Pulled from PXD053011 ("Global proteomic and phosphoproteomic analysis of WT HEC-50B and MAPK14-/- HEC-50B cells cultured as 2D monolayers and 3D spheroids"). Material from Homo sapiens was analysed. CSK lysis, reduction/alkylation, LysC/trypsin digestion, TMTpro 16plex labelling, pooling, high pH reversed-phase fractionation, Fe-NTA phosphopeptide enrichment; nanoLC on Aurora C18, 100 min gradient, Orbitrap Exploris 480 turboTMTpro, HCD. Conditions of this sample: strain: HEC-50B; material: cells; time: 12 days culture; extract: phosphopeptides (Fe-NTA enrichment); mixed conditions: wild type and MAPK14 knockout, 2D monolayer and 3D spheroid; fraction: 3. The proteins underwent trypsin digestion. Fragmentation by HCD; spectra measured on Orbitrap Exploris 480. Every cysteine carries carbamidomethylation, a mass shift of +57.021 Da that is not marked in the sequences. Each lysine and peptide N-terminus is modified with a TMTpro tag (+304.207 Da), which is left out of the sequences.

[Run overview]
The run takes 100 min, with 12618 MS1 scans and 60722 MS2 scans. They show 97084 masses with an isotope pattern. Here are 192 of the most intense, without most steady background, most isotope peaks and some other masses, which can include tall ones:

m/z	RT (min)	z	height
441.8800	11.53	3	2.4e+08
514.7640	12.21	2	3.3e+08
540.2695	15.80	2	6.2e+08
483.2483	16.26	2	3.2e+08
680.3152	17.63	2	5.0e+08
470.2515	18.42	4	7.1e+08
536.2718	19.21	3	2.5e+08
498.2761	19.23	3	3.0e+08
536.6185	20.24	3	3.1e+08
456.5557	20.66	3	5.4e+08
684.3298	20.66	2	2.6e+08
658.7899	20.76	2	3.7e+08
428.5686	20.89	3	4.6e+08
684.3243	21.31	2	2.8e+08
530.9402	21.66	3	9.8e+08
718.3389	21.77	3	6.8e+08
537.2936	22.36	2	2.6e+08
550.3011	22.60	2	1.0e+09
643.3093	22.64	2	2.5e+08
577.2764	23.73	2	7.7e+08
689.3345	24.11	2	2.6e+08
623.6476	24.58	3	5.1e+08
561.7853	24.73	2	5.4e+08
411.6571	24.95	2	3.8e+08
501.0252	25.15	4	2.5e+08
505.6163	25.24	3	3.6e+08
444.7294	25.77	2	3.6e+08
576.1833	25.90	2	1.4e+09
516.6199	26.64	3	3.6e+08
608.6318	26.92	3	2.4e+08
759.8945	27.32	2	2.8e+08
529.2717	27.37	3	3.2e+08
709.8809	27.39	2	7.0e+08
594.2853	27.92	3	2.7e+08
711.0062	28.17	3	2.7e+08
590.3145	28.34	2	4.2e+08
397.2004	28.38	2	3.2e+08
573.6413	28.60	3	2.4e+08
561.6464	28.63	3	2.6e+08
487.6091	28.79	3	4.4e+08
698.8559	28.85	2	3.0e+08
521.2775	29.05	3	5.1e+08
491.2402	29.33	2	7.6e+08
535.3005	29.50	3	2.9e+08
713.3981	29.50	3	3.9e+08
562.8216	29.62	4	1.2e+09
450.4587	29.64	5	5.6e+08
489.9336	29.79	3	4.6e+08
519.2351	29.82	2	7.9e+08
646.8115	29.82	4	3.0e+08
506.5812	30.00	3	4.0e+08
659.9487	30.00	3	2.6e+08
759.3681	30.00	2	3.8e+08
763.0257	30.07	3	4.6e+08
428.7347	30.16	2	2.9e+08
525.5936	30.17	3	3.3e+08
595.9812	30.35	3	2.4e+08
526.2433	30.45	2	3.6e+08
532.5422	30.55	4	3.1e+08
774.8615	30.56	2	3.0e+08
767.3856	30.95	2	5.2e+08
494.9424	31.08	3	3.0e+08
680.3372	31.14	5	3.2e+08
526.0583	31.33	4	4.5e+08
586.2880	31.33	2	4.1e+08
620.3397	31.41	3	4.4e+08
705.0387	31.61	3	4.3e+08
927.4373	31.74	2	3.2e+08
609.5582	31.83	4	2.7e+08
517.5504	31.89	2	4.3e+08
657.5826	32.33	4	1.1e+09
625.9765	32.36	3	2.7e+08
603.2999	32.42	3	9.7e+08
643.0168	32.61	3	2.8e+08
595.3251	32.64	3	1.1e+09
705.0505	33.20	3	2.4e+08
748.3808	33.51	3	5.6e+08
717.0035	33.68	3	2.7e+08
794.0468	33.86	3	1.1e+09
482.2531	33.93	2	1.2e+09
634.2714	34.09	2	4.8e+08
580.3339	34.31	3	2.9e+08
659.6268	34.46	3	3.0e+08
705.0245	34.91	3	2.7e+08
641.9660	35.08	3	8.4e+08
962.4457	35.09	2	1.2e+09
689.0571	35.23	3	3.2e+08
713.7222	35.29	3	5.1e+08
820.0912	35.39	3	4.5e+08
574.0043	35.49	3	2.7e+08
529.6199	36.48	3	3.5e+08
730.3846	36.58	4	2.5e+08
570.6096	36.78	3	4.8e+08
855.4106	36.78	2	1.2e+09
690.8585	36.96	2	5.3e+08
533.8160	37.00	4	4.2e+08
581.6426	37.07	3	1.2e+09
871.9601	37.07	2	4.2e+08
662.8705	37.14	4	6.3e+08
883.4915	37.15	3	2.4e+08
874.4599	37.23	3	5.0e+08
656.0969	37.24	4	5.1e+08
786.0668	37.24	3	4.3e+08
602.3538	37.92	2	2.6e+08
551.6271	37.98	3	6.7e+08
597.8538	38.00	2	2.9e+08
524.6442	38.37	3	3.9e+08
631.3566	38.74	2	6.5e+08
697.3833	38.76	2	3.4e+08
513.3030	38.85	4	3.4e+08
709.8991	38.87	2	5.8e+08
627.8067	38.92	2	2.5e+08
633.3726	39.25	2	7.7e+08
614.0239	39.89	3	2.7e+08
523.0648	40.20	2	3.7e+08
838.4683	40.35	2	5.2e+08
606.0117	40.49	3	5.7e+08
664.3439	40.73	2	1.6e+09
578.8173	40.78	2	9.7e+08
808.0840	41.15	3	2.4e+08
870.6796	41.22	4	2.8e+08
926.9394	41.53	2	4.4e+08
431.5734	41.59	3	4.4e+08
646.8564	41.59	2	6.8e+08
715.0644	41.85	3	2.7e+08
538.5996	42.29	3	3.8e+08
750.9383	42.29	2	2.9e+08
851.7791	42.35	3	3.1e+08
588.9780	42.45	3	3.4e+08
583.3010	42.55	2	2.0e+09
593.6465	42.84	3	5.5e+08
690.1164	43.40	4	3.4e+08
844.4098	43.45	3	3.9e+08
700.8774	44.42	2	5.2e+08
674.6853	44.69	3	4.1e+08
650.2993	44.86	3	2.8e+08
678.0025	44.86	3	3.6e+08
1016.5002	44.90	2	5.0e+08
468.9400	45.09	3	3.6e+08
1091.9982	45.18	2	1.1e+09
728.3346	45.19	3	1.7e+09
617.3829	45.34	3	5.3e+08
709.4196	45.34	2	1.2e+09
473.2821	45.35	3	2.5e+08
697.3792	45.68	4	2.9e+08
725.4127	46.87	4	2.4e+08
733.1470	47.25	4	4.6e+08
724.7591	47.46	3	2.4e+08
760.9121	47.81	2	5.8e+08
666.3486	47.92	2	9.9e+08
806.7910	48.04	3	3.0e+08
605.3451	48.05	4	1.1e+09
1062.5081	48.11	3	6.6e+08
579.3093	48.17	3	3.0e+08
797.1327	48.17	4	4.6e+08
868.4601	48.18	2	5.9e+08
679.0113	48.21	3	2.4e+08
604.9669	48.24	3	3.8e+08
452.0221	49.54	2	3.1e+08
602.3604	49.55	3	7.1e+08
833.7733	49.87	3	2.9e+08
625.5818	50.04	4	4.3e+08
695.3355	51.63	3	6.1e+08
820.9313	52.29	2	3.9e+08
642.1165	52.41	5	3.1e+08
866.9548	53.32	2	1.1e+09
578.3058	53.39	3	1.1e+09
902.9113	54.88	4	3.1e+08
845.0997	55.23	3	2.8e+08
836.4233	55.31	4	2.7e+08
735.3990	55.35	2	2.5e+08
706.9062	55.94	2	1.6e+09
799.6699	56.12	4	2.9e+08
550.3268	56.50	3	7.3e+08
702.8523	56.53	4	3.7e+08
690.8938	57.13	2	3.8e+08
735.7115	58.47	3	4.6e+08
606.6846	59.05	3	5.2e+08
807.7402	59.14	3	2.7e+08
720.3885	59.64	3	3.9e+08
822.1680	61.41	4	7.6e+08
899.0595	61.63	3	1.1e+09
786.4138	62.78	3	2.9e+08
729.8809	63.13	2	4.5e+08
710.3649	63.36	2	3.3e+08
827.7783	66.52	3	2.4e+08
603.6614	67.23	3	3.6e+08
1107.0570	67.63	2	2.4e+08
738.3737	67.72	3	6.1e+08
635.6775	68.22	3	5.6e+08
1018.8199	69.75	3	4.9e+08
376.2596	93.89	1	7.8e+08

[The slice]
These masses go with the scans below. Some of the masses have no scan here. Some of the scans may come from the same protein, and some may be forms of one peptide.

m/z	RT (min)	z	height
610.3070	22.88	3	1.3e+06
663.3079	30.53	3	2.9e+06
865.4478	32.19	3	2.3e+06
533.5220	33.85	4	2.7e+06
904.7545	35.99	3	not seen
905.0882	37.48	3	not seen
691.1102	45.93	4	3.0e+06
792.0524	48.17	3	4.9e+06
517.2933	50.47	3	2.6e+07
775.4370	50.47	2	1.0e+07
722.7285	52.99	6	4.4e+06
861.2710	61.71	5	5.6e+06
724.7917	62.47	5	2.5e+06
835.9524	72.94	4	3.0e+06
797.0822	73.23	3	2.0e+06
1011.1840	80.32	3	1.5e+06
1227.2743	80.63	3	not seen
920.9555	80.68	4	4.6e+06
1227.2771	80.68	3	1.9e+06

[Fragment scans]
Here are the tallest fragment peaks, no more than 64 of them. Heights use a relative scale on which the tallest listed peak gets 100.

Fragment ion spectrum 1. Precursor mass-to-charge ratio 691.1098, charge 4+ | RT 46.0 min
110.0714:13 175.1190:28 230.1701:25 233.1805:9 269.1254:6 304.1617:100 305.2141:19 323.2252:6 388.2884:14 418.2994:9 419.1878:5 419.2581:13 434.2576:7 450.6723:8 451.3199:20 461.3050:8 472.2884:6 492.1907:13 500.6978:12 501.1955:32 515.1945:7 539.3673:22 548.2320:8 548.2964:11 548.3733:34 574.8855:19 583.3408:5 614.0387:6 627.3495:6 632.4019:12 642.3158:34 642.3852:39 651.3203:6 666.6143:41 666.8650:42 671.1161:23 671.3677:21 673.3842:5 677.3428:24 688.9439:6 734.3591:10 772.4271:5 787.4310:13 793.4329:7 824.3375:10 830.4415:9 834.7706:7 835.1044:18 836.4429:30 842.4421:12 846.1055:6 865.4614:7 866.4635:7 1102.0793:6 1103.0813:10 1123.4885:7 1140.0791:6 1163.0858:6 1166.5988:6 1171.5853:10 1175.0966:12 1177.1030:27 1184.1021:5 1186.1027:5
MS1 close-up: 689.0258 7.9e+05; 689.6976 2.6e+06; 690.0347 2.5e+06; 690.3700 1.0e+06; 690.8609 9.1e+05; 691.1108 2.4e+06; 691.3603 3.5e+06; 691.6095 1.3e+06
Marked peaks:
175.1190: y1
304.1617: y2
305.2141: whole tag
419.1878: y3
434.2576: b1
548.2320: y4
583.3408: b5-H3PO4++
666.6143: parent-H3PO4++++
666.8650: parent-H3PO4++++ M+1
824.3375: y6
First choice: EKTES[Phospho]ELKFEEDER [favoured] / EKT[Phospho]ESELKFEEDER [outside chance]

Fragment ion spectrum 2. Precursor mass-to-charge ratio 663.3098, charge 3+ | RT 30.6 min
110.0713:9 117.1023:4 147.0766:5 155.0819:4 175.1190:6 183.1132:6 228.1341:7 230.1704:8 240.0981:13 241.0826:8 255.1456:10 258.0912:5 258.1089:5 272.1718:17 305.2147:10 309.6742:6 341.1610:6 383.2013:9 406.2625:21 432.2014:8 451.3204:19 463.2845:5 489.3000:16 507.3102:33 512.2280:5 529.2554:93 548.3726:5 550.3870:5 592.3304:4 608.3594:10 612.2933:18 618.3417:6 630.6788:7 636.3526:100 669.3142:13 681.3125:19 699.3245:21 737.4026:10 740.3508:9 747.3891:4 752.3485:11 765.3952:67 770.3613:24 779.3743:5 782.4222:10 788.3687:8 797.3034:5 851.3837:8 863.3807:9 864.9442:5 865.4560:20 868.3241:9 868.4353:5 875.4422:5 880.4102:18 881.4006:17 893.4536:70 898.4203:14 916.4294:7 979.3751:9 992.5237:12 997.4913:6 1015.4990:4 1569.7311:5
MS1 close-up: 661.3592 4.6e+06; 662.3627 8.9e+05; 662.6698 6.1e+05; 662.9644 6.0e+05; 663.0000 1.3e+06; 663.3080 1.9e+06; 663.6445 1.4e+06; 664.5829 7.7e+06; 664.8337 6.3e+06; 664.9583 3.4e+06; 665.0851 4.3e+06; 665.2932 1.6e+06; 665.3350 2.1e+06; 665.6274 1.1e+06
Marked peaks:
175.1190: y1
228.1341: int QV
240.0981: int EQ-H2O
255.1456: y2-NH3
258.0912: int PC
258.1089: int EQ
272.1718: y2
305.2147: whole tag
406.2625: b1
432.2014: y3
489.3000: b2-H2O
507.3102: b2
512.2280: y4-NH3
529.2554: y4
608.3594: a3
612.2933: y5-H3PO4
618.3417: b3-H2O
636.3526: b3
699.3245: y6-H3PO4
737.4026: a4
747.3891: b4-H2O
765.3952: b4
770.3613: y7-H3PO4
797.3034: y6
865.4560: a5
875.4422: b5-H2O
893.4536: b5
898.4203: y8-H3PO4
979.3751: y8-NH3
992.5237: b6
997.4913: y9-H3PO4
First choice: TTEEQVQAST[Phospho]PCPR [probable]

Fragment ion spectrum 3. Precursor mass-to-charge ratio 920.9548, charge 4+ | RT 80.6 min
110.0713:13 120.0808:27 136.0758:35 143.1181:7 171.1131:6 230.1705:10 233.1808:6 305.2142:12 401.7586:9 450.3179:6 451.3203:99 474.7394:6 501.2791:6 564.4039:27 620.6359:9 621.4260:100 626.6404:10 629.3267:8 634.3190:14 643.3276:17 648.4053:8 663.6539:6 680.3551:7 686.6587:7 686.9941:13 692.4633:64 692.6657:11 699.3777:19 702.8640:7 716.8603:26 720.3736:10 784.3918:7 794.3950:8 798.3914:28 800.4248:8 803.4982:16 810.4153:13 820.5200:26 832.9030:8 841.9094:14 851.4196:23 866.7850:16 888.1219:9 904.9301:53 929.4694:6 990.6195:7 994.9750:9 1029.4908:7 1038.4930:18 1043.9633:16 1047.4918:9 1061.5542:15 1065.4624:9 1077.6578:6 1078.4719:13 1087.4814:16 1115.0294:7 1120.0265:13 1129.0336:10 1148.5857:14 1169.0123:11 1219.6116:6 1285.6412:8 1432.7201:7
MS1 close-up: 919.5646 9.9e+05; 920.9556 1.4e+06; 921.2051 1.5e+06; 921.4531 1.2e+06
Marked peaks:
110.0713: immonium H
120.0808: immonium F
136.0758: immonium Y
143.1181: int GL-CO
171.1131: int GL
305.2142: whole tag
451.3203: y1
564.4039: y2
621.4260: y3
634.3190: b12-H2O++
643.3276: b12++
680.3551: b5
692.4633: y4
716.8603: b13++
794.3950: b7
798.3914: b14++
803.4982: y5-NH3
820.5200: y5
832.9030: b15-H2O++
841.9094: b15++
851.4196: b8
904.9301: b17-H3PO4++
990.6195: y7
1043.9633: b19-H2O++
1047.4918: b20-H3PO4++
1061.5542: b10
1077.6578: y8
1087.4814: b20-H2O++
1129.0336: b21-H3PO4++
1148.5857: b11
1169.0123: b21-H2O++
1285.6412: b12
1432.7201: b13
First choice: SSGGSGGGPLSHFYSGS[Phospho]PTSYFTSGLQAGLK via the M+1 peak [probable] / SSGGSGGGPLSHFYS[Phospho]GSPTSYFTSGLQAGLK via the M+1 peak [outside chance]

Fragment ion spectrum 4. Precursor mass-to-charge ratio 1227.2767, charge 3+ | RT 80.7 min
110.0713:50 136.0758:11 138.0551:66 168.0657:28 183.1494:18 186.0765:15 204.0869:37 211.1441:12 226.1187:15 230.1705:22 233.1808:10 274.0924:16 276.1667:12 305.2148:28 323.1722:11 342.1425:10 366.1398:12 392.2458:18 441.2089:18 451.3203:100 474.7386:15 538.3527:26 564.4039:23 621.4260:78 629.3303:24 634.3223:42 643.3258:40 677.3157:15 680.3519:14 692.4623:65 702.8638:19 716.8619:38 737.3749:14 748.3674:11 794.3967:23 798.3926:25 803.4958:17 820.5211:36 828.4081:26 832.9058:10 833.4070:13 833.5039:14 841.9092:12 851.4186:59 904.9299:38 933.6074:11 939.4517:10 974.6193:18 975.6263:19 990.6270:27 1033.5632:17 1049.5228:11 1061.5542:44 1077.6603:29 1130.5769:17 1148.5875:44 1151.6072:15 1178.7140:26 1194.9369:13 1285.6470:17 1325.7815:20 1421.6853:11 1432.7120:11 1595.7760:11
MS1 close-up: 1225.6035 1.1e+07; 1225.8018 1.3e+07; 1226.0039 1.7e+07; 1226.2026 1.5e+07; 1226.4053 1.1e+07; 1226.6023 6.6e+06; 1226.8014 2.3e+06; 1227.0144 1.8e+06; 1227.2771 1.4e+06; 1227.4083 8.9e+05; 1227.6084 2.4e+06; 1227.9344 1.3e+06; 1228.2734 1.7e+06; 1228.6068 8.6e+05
Marked peaks:
110.0713: immonium H
136.0758: immonium Y
183.1494: int PL-CO
211.1441: int PL
305.2148: whole tag
392.2458: b1
451.3203: y1
564.4039: y2
621.4260: y3
634.3223: b12-H2O++
643.3258: b12++
680.3519: b5
692.4623: y4
716.8619: b13++
737.3749: b6
794.3967: b7
798.3926: b14++
803.4958: y5-NH3
820.5211: y5
832.9058: b15-H2O++
833.4070: b8-H2O
841.9092: b15++
851.4186: b8
904.9299: b17-H3PO4++
933.6074: y6
990.6270: y7
1033.5632: a10
1061.5542: b10
1077.6603: y8
1130.5769: b11-H2O
1148.5875: b11
1178.7140: y9
1285.6470: b12
1325.7815: y10
1432.7120: b13
1595.7760: b14
First choice: SSGGSGGGPLSHFYSGS[Phospho]PTSYFTSGLQAGLK [probable] / SSGGSGGGPLSHFYS[Phospho]GSPTSYFTSGLQAGLK [outside chance]

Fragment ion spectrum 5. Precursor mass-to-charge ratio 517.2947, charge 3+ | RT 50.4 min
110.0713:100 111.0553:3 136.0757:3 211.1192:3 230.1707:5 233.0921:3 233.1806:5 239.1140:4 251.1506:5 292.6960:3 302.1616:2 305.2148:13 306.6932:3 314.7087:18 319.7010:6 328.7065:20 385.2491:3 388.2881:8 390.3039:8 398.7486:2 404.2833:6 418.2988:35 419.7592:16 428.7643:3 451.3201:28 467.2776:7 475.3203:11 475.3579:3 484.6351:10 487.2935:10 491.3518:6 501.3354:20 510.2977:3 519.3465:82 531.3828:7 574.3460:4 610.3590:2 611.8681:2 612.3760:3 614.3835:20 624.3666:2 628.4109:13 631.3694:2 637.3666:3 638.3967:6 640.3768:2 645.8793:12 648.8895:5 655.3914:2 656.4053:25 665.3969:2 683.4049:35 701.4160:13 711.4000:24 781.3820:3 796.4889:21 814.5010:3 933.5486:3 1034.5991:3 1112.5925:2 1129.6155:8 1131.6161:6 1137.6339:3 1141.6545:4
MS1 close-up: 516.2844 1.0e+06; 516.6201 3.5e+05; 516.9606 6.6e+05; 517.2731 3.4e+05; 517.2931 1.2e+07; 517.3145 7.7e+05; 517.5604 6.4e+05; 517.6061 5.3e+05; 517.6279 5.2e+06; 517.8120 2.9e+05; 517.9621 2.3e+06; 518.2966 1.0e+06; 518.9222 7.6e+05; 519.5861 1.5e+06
Marked peaks:
110.0713: immonium H
136.0757: immonium Y
211.1192: int TH-CO
239.1140: int TH
251.1506: int HL
305.2148: whole tag
319.7010: b3-H2O++
328.7065: b3++
385.2491: b4++
390.3039: a1
398.7486: y4-H3PO4++
418.2988: b1
419.7592: b5-H3PO4++
451.3201: y1
467.2776: y5-H3PO4++
484.6351: parent-H3PO4+++
491.3518: a2
501.3354: b2-H2O
519.3465: b2
614.3835: y2
628.4109: a3
638.3967: b3-H2O
656.4053: b3
683.4049: y3-H3PO4
781.3820: y3
796.4889: y4-H3PO4
933.5486: y5-H3PO4
1034.5991: y6-H3PO4
First choice: LTHLS[Phospho]YK [secure]

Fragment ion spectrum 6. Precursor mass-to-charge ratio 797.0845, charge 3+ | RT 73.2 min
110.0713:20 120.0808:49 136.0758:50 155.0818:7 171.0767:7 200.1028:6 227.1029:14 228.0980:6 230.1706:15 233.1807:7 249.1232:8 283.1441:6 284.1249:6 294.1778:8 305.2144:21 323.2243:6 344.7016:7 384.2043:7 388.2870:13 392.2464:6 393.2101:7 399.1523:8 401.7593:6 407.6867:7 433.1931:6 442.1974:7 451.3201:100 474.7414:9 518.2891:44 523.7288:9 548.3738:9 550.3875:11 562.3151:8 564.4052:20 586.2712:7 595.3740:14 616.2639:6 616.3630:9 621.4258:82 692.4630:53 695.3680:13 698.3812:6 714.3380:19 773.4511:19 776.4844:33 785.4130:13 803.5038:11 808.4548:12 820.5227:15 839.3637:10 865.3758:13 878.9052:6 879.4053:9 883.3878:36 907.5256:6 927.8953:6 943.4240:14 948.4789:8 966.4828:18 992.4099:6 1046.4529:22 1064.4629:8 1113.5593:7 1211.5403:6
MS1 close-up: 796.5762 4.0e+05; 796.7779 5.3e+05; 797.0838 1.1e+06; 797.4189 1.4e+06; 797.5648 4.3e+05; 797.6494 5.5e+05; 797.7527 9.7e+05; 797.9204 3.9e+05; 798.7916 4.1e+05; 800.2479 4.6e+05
Relative to scan 4, this peptide measures about 1290.58 Da lighter. Recurring here: scan 4's b1, y1, y2, y3, y4 and y5.
Marked peaks:
120.0808: immonium F
136.0758: immonium Y
200.1028: int QA
249.1232: int FT
305.2144: whole tag
392.2464: b1
451.3201: y1
518.2891: b3-H3PO4
564.4052: y2
616.2639: b3
621.4258: y3
692.4630: y4
820.5227: y5
883.3878: b6-H2O
966.4828: b7-H3PO4
1046.4529: b7-H2O
1064.4629: b7
1113.5593: b8-H3PO4
1211.5403: b8
First choice: SGS[Phospho]PTSYFTSGLQAGLK [secure]

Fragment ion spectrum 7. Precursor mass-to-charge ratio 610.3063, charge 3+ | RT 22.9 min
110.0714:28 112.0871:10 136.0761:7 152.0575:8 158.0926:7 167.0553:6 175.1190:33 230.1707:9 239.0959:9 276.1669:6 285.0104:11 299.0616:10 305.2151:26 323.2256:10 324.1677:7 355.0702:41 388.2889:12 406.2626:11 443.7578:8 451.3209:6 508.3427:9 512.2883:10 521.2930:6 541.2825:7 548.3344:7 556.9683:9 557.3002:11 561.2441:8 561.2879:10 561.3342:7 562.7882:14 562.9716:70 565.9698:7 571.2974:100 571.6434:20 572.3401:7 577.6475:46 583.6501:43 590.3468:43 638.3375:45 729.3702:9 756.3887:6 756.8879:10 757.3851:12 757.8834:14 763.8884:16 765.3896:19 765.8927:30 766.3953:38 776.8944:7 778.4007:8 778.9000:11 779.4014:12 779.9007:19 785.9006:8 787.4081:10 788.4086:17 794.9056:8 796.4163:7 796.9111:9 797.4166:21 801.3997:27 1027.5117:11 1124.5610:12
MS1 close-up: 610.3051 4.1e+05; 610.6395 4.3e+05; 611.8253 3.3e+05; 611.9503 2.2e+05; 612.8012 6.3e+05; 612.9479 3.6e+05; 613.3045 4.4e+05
Marked peaks:
110.0714: immonium H
112.0871: immonium R-NH3
136.0761: immonium Y
158.0926: y1-NH3
175.1190: y1
276.1669: y2
305.2151: whole tag
406.2626: b1
541.2825: y4
562.7882: y9-NH3++
571.2974: y9++
577.6475: parent-H3PO4+++
590.3468: b3-H3PO4
638.3375: y5
729.3702: int PSRYPQ
801.3997: y6
1027.5117: y8-NH3
1124.5610: y9-NH3
First choice: TTT[Phospho]PSRYPQHTR [favoured] / TT[Phospho]TPSRYPQHTR [outside chance]

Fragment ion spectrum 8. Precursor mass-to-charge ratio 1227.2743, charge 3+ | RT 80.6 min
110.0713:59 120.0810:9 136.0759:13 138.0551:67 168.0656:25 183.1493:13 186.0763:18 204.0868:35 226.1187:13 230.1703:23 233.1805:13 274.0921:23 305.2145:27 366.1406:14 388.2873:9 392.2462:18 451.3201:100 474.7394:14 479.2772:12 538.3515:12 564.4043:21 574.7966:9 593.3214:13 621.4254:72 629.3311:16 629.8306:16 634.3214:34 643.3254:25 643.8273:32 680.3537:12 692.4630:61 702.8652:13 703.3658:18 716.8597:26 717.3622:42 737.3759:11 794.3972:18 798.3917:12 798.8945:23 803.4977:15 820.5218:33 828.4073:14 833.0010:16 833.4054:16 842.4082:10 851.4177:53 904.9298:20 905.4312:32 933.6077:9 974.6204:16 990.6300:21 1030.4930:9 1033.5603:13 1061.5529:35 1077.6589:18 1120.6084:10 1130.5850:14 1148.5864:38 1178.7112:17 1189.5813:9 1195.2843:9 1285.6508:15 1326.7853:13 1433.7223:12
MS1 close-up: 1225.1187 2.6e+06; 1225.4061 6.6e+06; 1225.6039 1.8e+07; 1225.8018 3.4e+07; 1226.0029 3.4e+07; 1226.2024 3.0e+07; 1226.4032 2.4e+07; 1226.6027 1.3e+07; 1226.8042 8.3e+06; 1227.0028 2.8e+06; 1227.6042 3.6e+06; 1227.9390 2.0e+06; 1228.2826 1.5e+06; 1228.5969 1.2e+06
The same precursor as scan 4 and at about the same time. The peaks in common include that scan's y2, y3, y4, y5, y6, y7, y8 and y9.
Marked peaks:
110.0713: immonium H
120.0810: immonium F
136.0759: immonium Y
305.2145: whole tag
392.2462: b1
451.3201: y1
479.2772: b2
564.4043: y2
593.3214: b4
621.4254: y3
634.3214: b12-H2O++
643.3254: b12++
643.8273: b12++ M+1
680.3537: b5
692.4630: y4
716.8597: b13++
717.3622: b13++ M+1
737.3759: b6
794.3972: b7
798.3917: b14++
803.4977: y5-NH3
820.5218: y5
833.4054: b8-H2O
851.4177: b8
904.9298: b17-H3PO4++
905.4312: b17-H3PO4++ M+1
933.6077: y6
990.6300: y7
1033.5603: a10
1061.5529: b10
1077.6589: y8
1130.5850: b11-H2O
1148.5864: b11
1178.7112: y9
1285.6508: b12
First choice: SSGGSGGGPLSHFYSGS[Phospho]PTSYFTSGLQAGLK [favoured] / SSGGSGGGPLSHFYS[Phospho]GSPTSYFTSGLQAGLK [outside chance]

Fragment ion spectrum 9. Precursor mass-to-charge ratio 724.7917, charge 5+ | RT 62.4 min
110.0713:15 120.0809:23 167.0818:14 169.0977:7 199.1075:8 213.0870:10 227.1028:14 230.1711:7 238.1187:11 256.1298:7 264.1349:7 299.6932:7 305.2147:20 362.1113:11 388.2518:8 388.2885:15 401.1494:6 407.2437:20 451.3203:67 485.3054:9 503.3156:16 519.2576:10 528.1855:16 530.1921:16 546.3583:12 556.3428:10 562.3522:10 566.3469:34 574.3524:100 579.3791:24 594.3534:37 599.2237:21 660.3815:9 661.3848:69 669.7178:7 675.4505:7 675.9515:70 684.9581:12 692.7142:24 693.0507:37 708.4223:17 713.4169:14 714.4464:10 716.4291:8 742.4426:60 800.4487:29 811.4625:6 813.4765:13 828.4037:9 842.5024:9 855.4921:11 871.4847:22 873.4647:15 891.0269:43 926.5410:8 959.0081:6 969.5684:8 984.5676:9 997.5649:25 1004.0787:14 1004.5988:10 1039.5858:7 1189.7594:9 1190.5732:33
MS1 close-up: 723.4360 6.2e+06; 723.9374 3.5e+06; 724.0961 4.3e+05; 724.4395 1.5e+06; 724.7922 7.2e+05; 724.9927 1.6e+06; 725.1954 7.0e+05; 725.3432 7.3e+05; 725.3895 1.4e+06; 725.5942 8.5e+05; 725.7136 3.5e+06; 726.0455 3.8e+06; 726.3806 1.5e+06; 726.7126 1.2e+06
Marked peaks:
120.0809: immonium F
169.0977: int AP
199.1075: int PE-CO
227.1028: int PE
238.1187: int APS-H2O
256.1298: int APS
305.2147: whole tag
362.1113: int PPS[Phospho]
451.3203: y1
485.3054: b2-H2O
503.3156: b2
546.3583: a3
556.3428: b3-H2O
562.3522: y2-NH3
574.3524: b3
579.3791: y2
594.3534: y10+++
669.7178: y12+++
708.4223: y3
714.4464: a5
716.4291: int PKAD
742.4426: b5
813.4765: int PPKAD
842.5024: y9++
855.4921: y4
891.0269: y10++
969.5684: a8
997.5649: b8
1004.0787: y12++
1039.5858: y13++
First choice: PTAPAPSAPPS[Phospho]PSAPEPPKADLFEQK [favoured] / PTAPAPSAPPSPS[Phospho]APEPPKADLFEQK [outside chance]

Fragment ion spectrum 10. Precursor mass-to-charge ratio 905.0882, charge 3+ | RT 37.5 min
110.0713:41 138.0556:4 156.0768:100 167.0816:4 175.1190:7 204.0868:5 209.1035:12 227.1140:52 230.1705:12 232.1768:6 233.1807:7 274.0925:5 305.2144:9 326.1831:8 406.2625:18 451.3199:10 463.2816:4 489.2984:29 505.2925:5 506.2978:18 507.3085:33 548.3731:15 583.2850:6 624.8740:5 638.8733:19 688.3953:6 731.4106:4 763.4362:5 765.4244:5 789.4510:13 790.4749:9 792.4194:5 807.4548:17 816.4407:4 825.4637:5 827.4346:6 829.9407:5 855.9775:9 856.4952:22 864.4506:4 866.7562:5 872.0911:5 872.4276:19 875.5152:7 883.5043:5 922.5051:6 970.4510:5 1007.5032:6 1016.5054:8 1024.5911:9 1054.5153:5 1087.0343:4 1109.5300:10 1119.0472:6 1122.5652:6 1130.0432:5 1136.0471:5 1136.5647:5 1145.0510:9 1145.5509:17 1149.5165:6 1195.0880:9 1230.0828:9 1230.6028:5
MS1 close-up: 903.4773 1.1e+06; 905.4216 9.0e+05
Marked peaks:
110.0713: immonium H
156.0768: y1
209.1035: y2-H2O
227.1140: y2
305.2144: whole tag
326.1831: y3
406.2625: b1
489.2984: b2-H2O
505.2925: int PPPGR
506.2978: b7++
507.3085: b2
583.2850: y6
638.8733: b10++
765.4244: b13-H3PO4++
829.9407: b14-H3PO4++
872.0911: parent-H3PO4+++
872.4276: parent-H3PO4+++ M+1
1016.5054: b17-H3PO4++
1109.5300: b19-H3PO4++
1145.0510: b20-H3PO4++
1145.5509: b20-H3PO4++ M+1
1149.5165: b19-H2O++
First choice: TTPPPGRPPAPSS[Phospho]EEEDGEAVAH via the M+1 peak [uncertain] / TTPPPGRPPAPS[Phospho]SEEEDGEAVAH via the M+1 peak [outside chance]

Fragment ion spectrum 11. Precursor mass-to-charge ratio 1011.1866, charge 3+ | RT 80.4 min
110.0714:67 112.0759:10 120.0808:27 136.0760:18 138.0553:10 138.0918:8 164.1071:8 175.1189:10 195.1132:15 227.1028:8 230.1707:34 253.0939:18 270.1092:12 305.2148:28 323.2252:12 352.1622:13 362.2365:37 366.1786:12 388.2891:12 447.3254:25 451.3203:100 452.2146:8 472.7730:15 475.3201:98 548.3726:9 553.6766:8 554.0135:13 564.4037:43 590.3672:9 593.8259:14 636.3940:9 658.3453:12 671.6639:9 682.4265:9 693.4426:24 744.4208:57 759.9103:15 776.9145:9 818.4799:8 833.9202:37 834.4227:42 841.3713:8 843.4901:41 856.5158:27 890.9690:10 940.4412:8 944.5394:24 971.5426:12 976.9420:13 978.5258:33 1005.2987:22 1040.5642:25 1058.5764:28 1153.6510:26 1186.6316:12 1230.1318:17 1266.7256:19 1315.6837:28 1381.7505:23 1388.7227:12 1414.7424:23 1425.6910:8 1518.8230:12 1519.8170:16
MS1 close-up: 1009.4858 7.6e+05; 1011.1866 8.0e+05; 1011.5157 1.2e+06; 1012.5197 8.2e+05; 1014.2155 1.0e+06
Marked peaks:
110.0714: immonium H
136.0760: immonium Y
253.0939: int HD
270.1092: int PGD
305.2148: whole tag
352.1622: int VHD
362.2365: b1
366.1786: int EVH
447.3254: a2
451.3203: y1
475.3201: b2
564.4037: y2
693.4426: y3
744.4208: b5
759.9103: y10-H3PO4++
833.9202: b13++
834.4227: b13++ M+1
843.4901: b6
856.5158: y4
944.5394: b7
971.5426: y5
1040.5642: b8-H2O
1058.5764: b8
1153.6510: y7-H3PO4
1186.6316: b9
1266.7256: y8-H3PO4
1315.6837: b10
1381.7505: y9-H3PO4
1414.7424: b11
1518.8230: y10-H3PO4
1519.8170: y10-H3PO4 M+1
First choice: GLPGDVTNQEVHDLLS[Phospho]DYELK via the M+1 peak [secure]

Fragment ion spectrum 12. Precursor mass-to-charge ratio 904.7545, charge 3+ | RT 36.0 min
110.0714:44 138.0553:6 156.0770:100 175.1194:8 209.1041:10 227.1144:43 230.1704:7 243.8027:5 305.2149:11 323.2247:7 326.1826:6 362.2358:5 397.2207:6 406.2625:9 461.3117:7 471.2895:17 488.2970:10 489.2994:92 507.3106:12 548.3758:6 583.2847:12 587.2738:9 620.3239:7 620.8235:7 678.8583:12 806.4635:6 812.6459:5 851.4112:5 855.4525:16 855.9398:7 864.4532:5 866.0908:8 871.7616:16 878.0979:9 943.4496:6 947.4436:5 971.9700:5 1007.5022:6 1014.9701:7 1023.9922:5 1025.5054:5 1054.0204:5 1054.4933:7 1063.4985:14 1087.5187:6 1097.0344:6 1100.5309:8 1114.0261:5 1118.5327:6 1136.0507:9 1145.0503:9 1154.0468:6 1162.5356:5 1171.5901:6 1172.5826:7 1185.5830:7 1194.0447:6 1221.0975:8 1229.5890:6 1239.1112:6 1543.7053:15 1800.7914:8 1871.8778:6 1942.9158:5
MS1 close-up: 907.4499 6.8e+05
Marked peaks:
110.0714: immonium H
156.0770: y1
209.1041: y2-H2O
227.1144: y2
305.2149: whole tag
326.1826: y3
397.2207: y4
406.2625: b1
489.2994: b2-H3PO4
583.2847: y6
587.2738: b2
678.8583: b10++
943.4496: b15++
1014.9701: y20++
1054.4933: y21-H2O++
1063.4985: y21++
1145.0503: b20-H3PO4++
1171.5901: b8-NH3
1194.0447: b20++
First choice: TT[Phospho]PPPGRPPAPSSEEEDGEAVAH [probable]

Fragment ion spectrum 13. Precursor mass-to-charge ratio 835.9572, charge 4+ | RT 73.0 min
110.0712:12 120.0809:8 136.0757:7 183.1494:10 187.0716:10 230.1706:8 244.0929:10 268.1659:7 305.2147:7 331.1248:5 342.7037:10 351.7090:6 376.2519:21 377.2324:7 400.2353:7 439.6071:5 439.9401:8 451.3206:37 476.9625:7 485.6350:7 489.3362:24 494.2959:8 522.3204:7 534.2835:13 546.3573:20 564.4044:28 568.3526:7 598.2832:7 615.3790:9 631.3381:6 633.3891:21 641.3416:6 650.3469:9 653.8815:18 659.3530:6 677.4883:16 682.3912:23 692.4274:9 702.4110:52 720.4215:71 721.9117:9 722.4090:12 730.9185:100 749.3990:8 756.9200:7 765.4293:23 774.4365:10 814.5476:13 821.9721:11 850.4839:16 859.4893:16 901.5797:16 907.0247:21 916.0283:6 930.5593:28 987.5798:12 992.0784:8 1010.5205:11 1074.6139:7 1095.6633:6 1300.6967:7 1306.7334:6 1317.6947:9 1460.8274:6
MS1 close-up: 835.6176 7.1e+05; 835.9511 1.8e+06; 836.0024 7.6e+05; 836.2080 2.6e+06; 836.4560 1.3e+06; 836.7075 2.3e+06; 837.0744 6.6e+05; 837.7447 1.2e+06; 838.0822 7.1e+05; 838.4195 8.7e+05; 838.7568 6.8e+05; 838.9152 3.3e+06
Marked peaks:
110.0712: immonium H
187.0716: int GE
244.0929: int GEG
268.1659: int PLG
305.2147: whole tag
331.1248: int GSGE
376.2519: b1
451.3206: y1
489.3362: b2
546.3573: b3
564.4044: y2
615.3790: b4-H2O
633.3891: b4
653.8815: y9++
677.4883: y3
682.3912: y10++
692.4274: a5
702.4110: b5-H2O
720.4215: b5
721.9117: y11-H2O++
722.4090: y11-NH3++
730.9185: y11++
765.4293: y12-H3PO4++
814.5476: y4
821.9721: y13-H3PO4++
850.4839: y14-H3PO4++
901.5797: y5
907.0247: y15-H3PO4++
930.5593: b7
987.5798: b8
992.0784: y17-H3PO4++
1074.6139: b9
1095.6633: y7
1317.6947: b12
1460.8274: y11
First choice: AIGSSPLGSGEGLLGLS[Phospho]PGPNGHSHLLK [secure]

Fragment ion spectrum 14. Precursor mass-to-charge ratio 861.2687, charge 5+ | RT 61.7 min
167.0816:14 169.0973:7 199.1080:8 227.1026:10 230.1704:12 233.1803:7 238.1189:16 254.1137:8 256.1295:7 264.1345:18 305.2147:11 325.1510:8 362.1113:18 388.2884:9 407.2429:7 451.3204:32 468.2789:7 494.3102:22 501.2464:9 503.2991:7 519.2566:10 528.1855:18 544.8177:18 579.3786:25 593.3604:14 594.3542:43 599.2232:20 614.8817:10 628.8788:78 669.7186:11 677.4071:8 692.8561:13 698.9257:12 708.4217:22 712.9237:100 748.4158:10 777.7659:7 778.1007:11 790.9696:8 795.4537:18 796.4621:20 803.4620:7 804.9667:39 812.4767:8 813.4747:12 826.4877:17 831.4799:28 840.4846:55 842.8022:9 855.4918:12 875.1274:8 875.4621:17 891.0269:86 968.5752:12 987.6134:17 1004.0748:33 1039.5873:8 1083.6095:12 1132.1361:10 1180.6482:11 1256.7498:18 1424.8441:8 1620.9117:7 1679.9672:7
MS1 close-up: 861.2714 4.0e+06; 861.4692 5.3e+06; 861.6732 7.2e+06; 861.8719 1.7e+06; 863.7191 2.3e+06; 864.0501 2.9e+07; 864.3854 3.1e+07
Marked peaks:
169.0973: int AP
199.1080: int PT
227.1026: int PE
238.1189: int APS-H2O
256.1295: int APS
305.2147: whole tag
362.1113: int PPS[Phospho]
451.3204: y1
468.2789: b1
494.3102: b3++
579.3786: y2
593.3604: b5++
594.3542: y10+++
628.8788: b6++
669.7186: y12+++
677.4071: b7++
708.4217: y3
712.9237: b8++
804.9667: b10++
813.4747: int PPKAD
831.4799: b11-H2O++
840.4846: b11++
855.4918: y4
875.1274: y18+++
875.4621: y18+++ M+1
891.0269: y10++
968.5752: y5
987.6134: b3
1004.0748: y12++
1039.5873: y13++
1083.6095: y6
1256.7498: b6
1424.8441: b8
1679.9672: b11
First choice: YSKPTAPAPSAPPS[Phospho]PSAPEPPKADLFEQK [favoured] / YSKPTAPAPSAPPSPS[Phospho]APEPPKADLFEQK [outside chance]

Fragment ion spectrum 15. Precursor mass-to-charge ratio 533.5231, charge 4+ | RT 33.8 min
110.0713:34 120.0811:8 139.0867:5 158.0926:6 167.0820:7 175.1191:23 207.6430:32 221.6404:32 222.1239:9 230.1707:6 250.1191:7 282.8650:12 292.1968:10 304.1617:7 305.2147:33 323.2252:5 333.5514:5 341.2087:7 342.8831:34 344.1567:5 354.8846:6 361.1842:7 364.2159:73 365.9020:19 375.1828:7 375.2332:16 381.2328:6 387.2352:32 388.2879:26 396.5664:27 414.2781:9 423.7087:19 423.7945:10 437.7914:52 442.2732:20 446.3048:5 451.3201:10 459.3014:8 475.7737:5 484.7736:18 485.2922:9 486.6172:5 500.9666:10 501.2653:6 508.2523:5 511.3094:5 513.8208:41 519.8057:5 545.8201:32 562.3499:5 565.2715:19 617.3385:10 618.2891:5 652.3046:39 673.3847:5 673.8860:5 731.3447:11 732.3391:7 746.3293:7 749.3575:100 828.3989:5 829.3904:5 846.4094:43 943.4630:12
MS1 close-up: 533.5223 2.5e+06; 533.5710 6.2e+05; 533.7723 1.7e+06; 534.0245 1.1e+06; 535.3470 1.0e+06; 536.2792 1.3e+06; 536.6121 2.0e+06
Marked peaks:
110.0713: immonium H
120.0811: immonium F
158.0926: y1-NH3
175.1191: y1
221.6404: b1++
292.1968: b2+++
304.1617: y2
305.2147: whole tag
341.2087: b3+++
344.1567: y3-NH3
361.1842: y3
375.1828: y7++
414.2781: a1
423.7087: y8++
437.7914: b2++
442.2732: b1
508.2523: y4
511.3094: b3++
545.8201: b4-H3PO4++
565.2715: y5
652.3046: y6
731.3447: y7-H2O
749.3575: y7
828.3989: y8-H2O
829.3904: y8-NH3
846.4094: y8
943.4630: y9
First choice: HKM[Oxidation]S[Phospho]PPPSGFGER [secure]

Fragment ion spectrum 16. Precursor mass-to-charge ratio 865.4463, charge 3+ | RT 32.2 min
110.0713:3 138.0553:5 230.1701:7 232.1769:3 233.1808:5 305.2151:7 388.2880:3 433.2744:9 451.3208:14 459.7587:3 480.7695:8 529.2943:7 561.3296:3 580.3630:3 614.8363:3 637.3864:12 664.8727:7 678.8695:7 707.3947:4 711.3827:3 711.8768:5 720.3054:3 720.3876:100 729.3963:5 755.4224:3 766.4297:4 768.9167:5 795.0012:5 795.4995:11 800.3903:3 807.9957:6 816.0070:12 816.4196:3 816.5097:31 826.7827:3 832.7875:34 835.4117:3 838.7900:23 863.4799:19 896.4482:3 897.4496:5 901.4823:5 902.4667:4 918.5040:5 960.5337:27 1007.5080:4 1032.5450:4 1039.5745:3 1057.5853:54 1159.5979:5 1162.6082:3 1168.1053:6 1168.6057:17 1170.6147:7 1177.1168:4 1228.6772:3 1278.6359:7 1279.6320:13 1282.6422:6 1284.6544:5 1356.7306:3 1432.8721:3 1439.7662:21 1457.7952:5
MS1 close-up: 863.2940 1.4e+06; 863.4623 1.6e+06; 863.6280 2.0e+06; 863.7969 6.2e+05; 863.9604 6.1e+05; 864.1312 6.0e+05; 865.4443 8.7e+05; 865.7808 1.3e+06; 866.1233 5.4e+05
Marked peaks:
305.2151: whole tag
433.2744: b1
451.3208: y1
459.7587: b6++
480.7695: y6++
529.2943: y7++
561.3296: b3
580.3630: y2
614.8363: b9++
637.3864: y3
678.8695: b10++
720.3876: b11-H3PO4++
766.4297: y4
768.9167: b12-H3PO4++
832.7875: parent-H3PO4+++
863.4799: y5
901.4823: b6-NH3
918.5040: b6
960.5337: y6
1032.5450: y17-H3PO4++
1039.5745: y7-H2O
1057.5853: y7
1228.6772: b9
1356.7306: b10
1439.7662: b11-H3PO4
First choice: QGANSRPVNQT[Phospho]PPPEGEK [secure]

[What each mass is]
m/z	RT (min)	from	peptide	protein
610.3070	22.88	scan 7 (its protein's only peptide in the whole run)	TTT[Phospho]PSRYPQHTR (site uncertain)	MEF2C (rests on one peptide)
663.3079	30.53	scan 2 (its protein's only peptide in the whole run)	TTEEQVQAST[Phospho]PCPR	BOP1 (rests on one peptide)
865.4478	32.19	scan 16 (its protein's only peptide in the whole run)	QGANSRPVNQT[Phospho]PPPEGEK	NGFR (rests on one peptide)
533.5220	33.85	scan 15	HKM[Oxidation]S[Phospho]PPPSGFGER	RAVER1
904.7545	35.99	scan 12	TT[Phospho]PPPGRPPAPSSEEEDGEAVAH	LRATD2
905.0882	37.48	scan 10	TTPPPGRPPAPSS[Phospho]EEEDGEAVAH via the M+1 peak (site uncertain)	LRATD2
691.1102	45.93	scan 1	EKTES[Phospho]ELKFEEDER (site uncertain)	MACF1
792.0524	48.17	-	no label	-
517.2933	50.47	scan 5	LTHLS[Phospho]YK	LRATD2
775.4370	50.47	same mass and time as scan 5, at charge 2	LTHLS[Phospho]YK	LRATD2
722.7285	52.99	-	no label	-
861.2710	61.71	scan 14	YSKPTAPAPSAPPS[Phospho]PSAPEPPKADLFEQK (site uncertain)	MLLT6
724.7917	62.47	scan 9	PTAPAPSAPPS[Phospho]PSAPEPPKADLFEQK (site uncertain)	MLLT6
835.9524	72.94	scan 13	AIGSSPLGSGEGLLGLS[Phospho]PGPNGHSHLLK	RAVER1 (or a close relative)
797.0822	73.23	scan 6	SGS[Phospho]PTSYFTSGLQAGLK	RAVER1 (or a close relative)
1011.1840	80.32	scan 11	GLPGDVTNQEVHDLLS[Phospho]DYELK via the M+1 peak	RAVER1 (or a close relative)
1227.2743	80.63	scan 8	SSGGSGGGPLSHFYSGS[Phospho]PTSYFTSGLQAGLK (site uncertain)	RAVER1
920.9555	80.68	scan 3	SSGGSGGGPLSHFYSGS[Phospho]PTSYFTSGLQAGLK via the M+1 peak (site uncertain)	RAVER1
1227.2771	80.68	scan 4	SSGGSGGGPLSHFYSGS[Phospho]PTSYFTSGLQAGLK (site uncertain)	RAVER1

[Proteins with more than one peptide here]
- Scans 3, 4, 6, 8, 11, 13 and 15: 5 peptides of Isoform 2 of Ribonucleoprotein PTB-binding 1 (RAVER1, Q8IY67-2). These scans cover residues 65-85, 614-657 and 664-691 of its 739 residues. 3 of the peptides could also come from a close relative.
- Scans 5, 10 and 12: 2 peptides of Protein LRATD2 (LRATD2, Q96KN1). These scans cover residues 8-14 and 288-310 of its 310 residues.
- Scans 9 and 14: 2 peptides of Protein AF-17 (MLLT6, P55198). These scans cover residues 369-397 of its 1093 residues.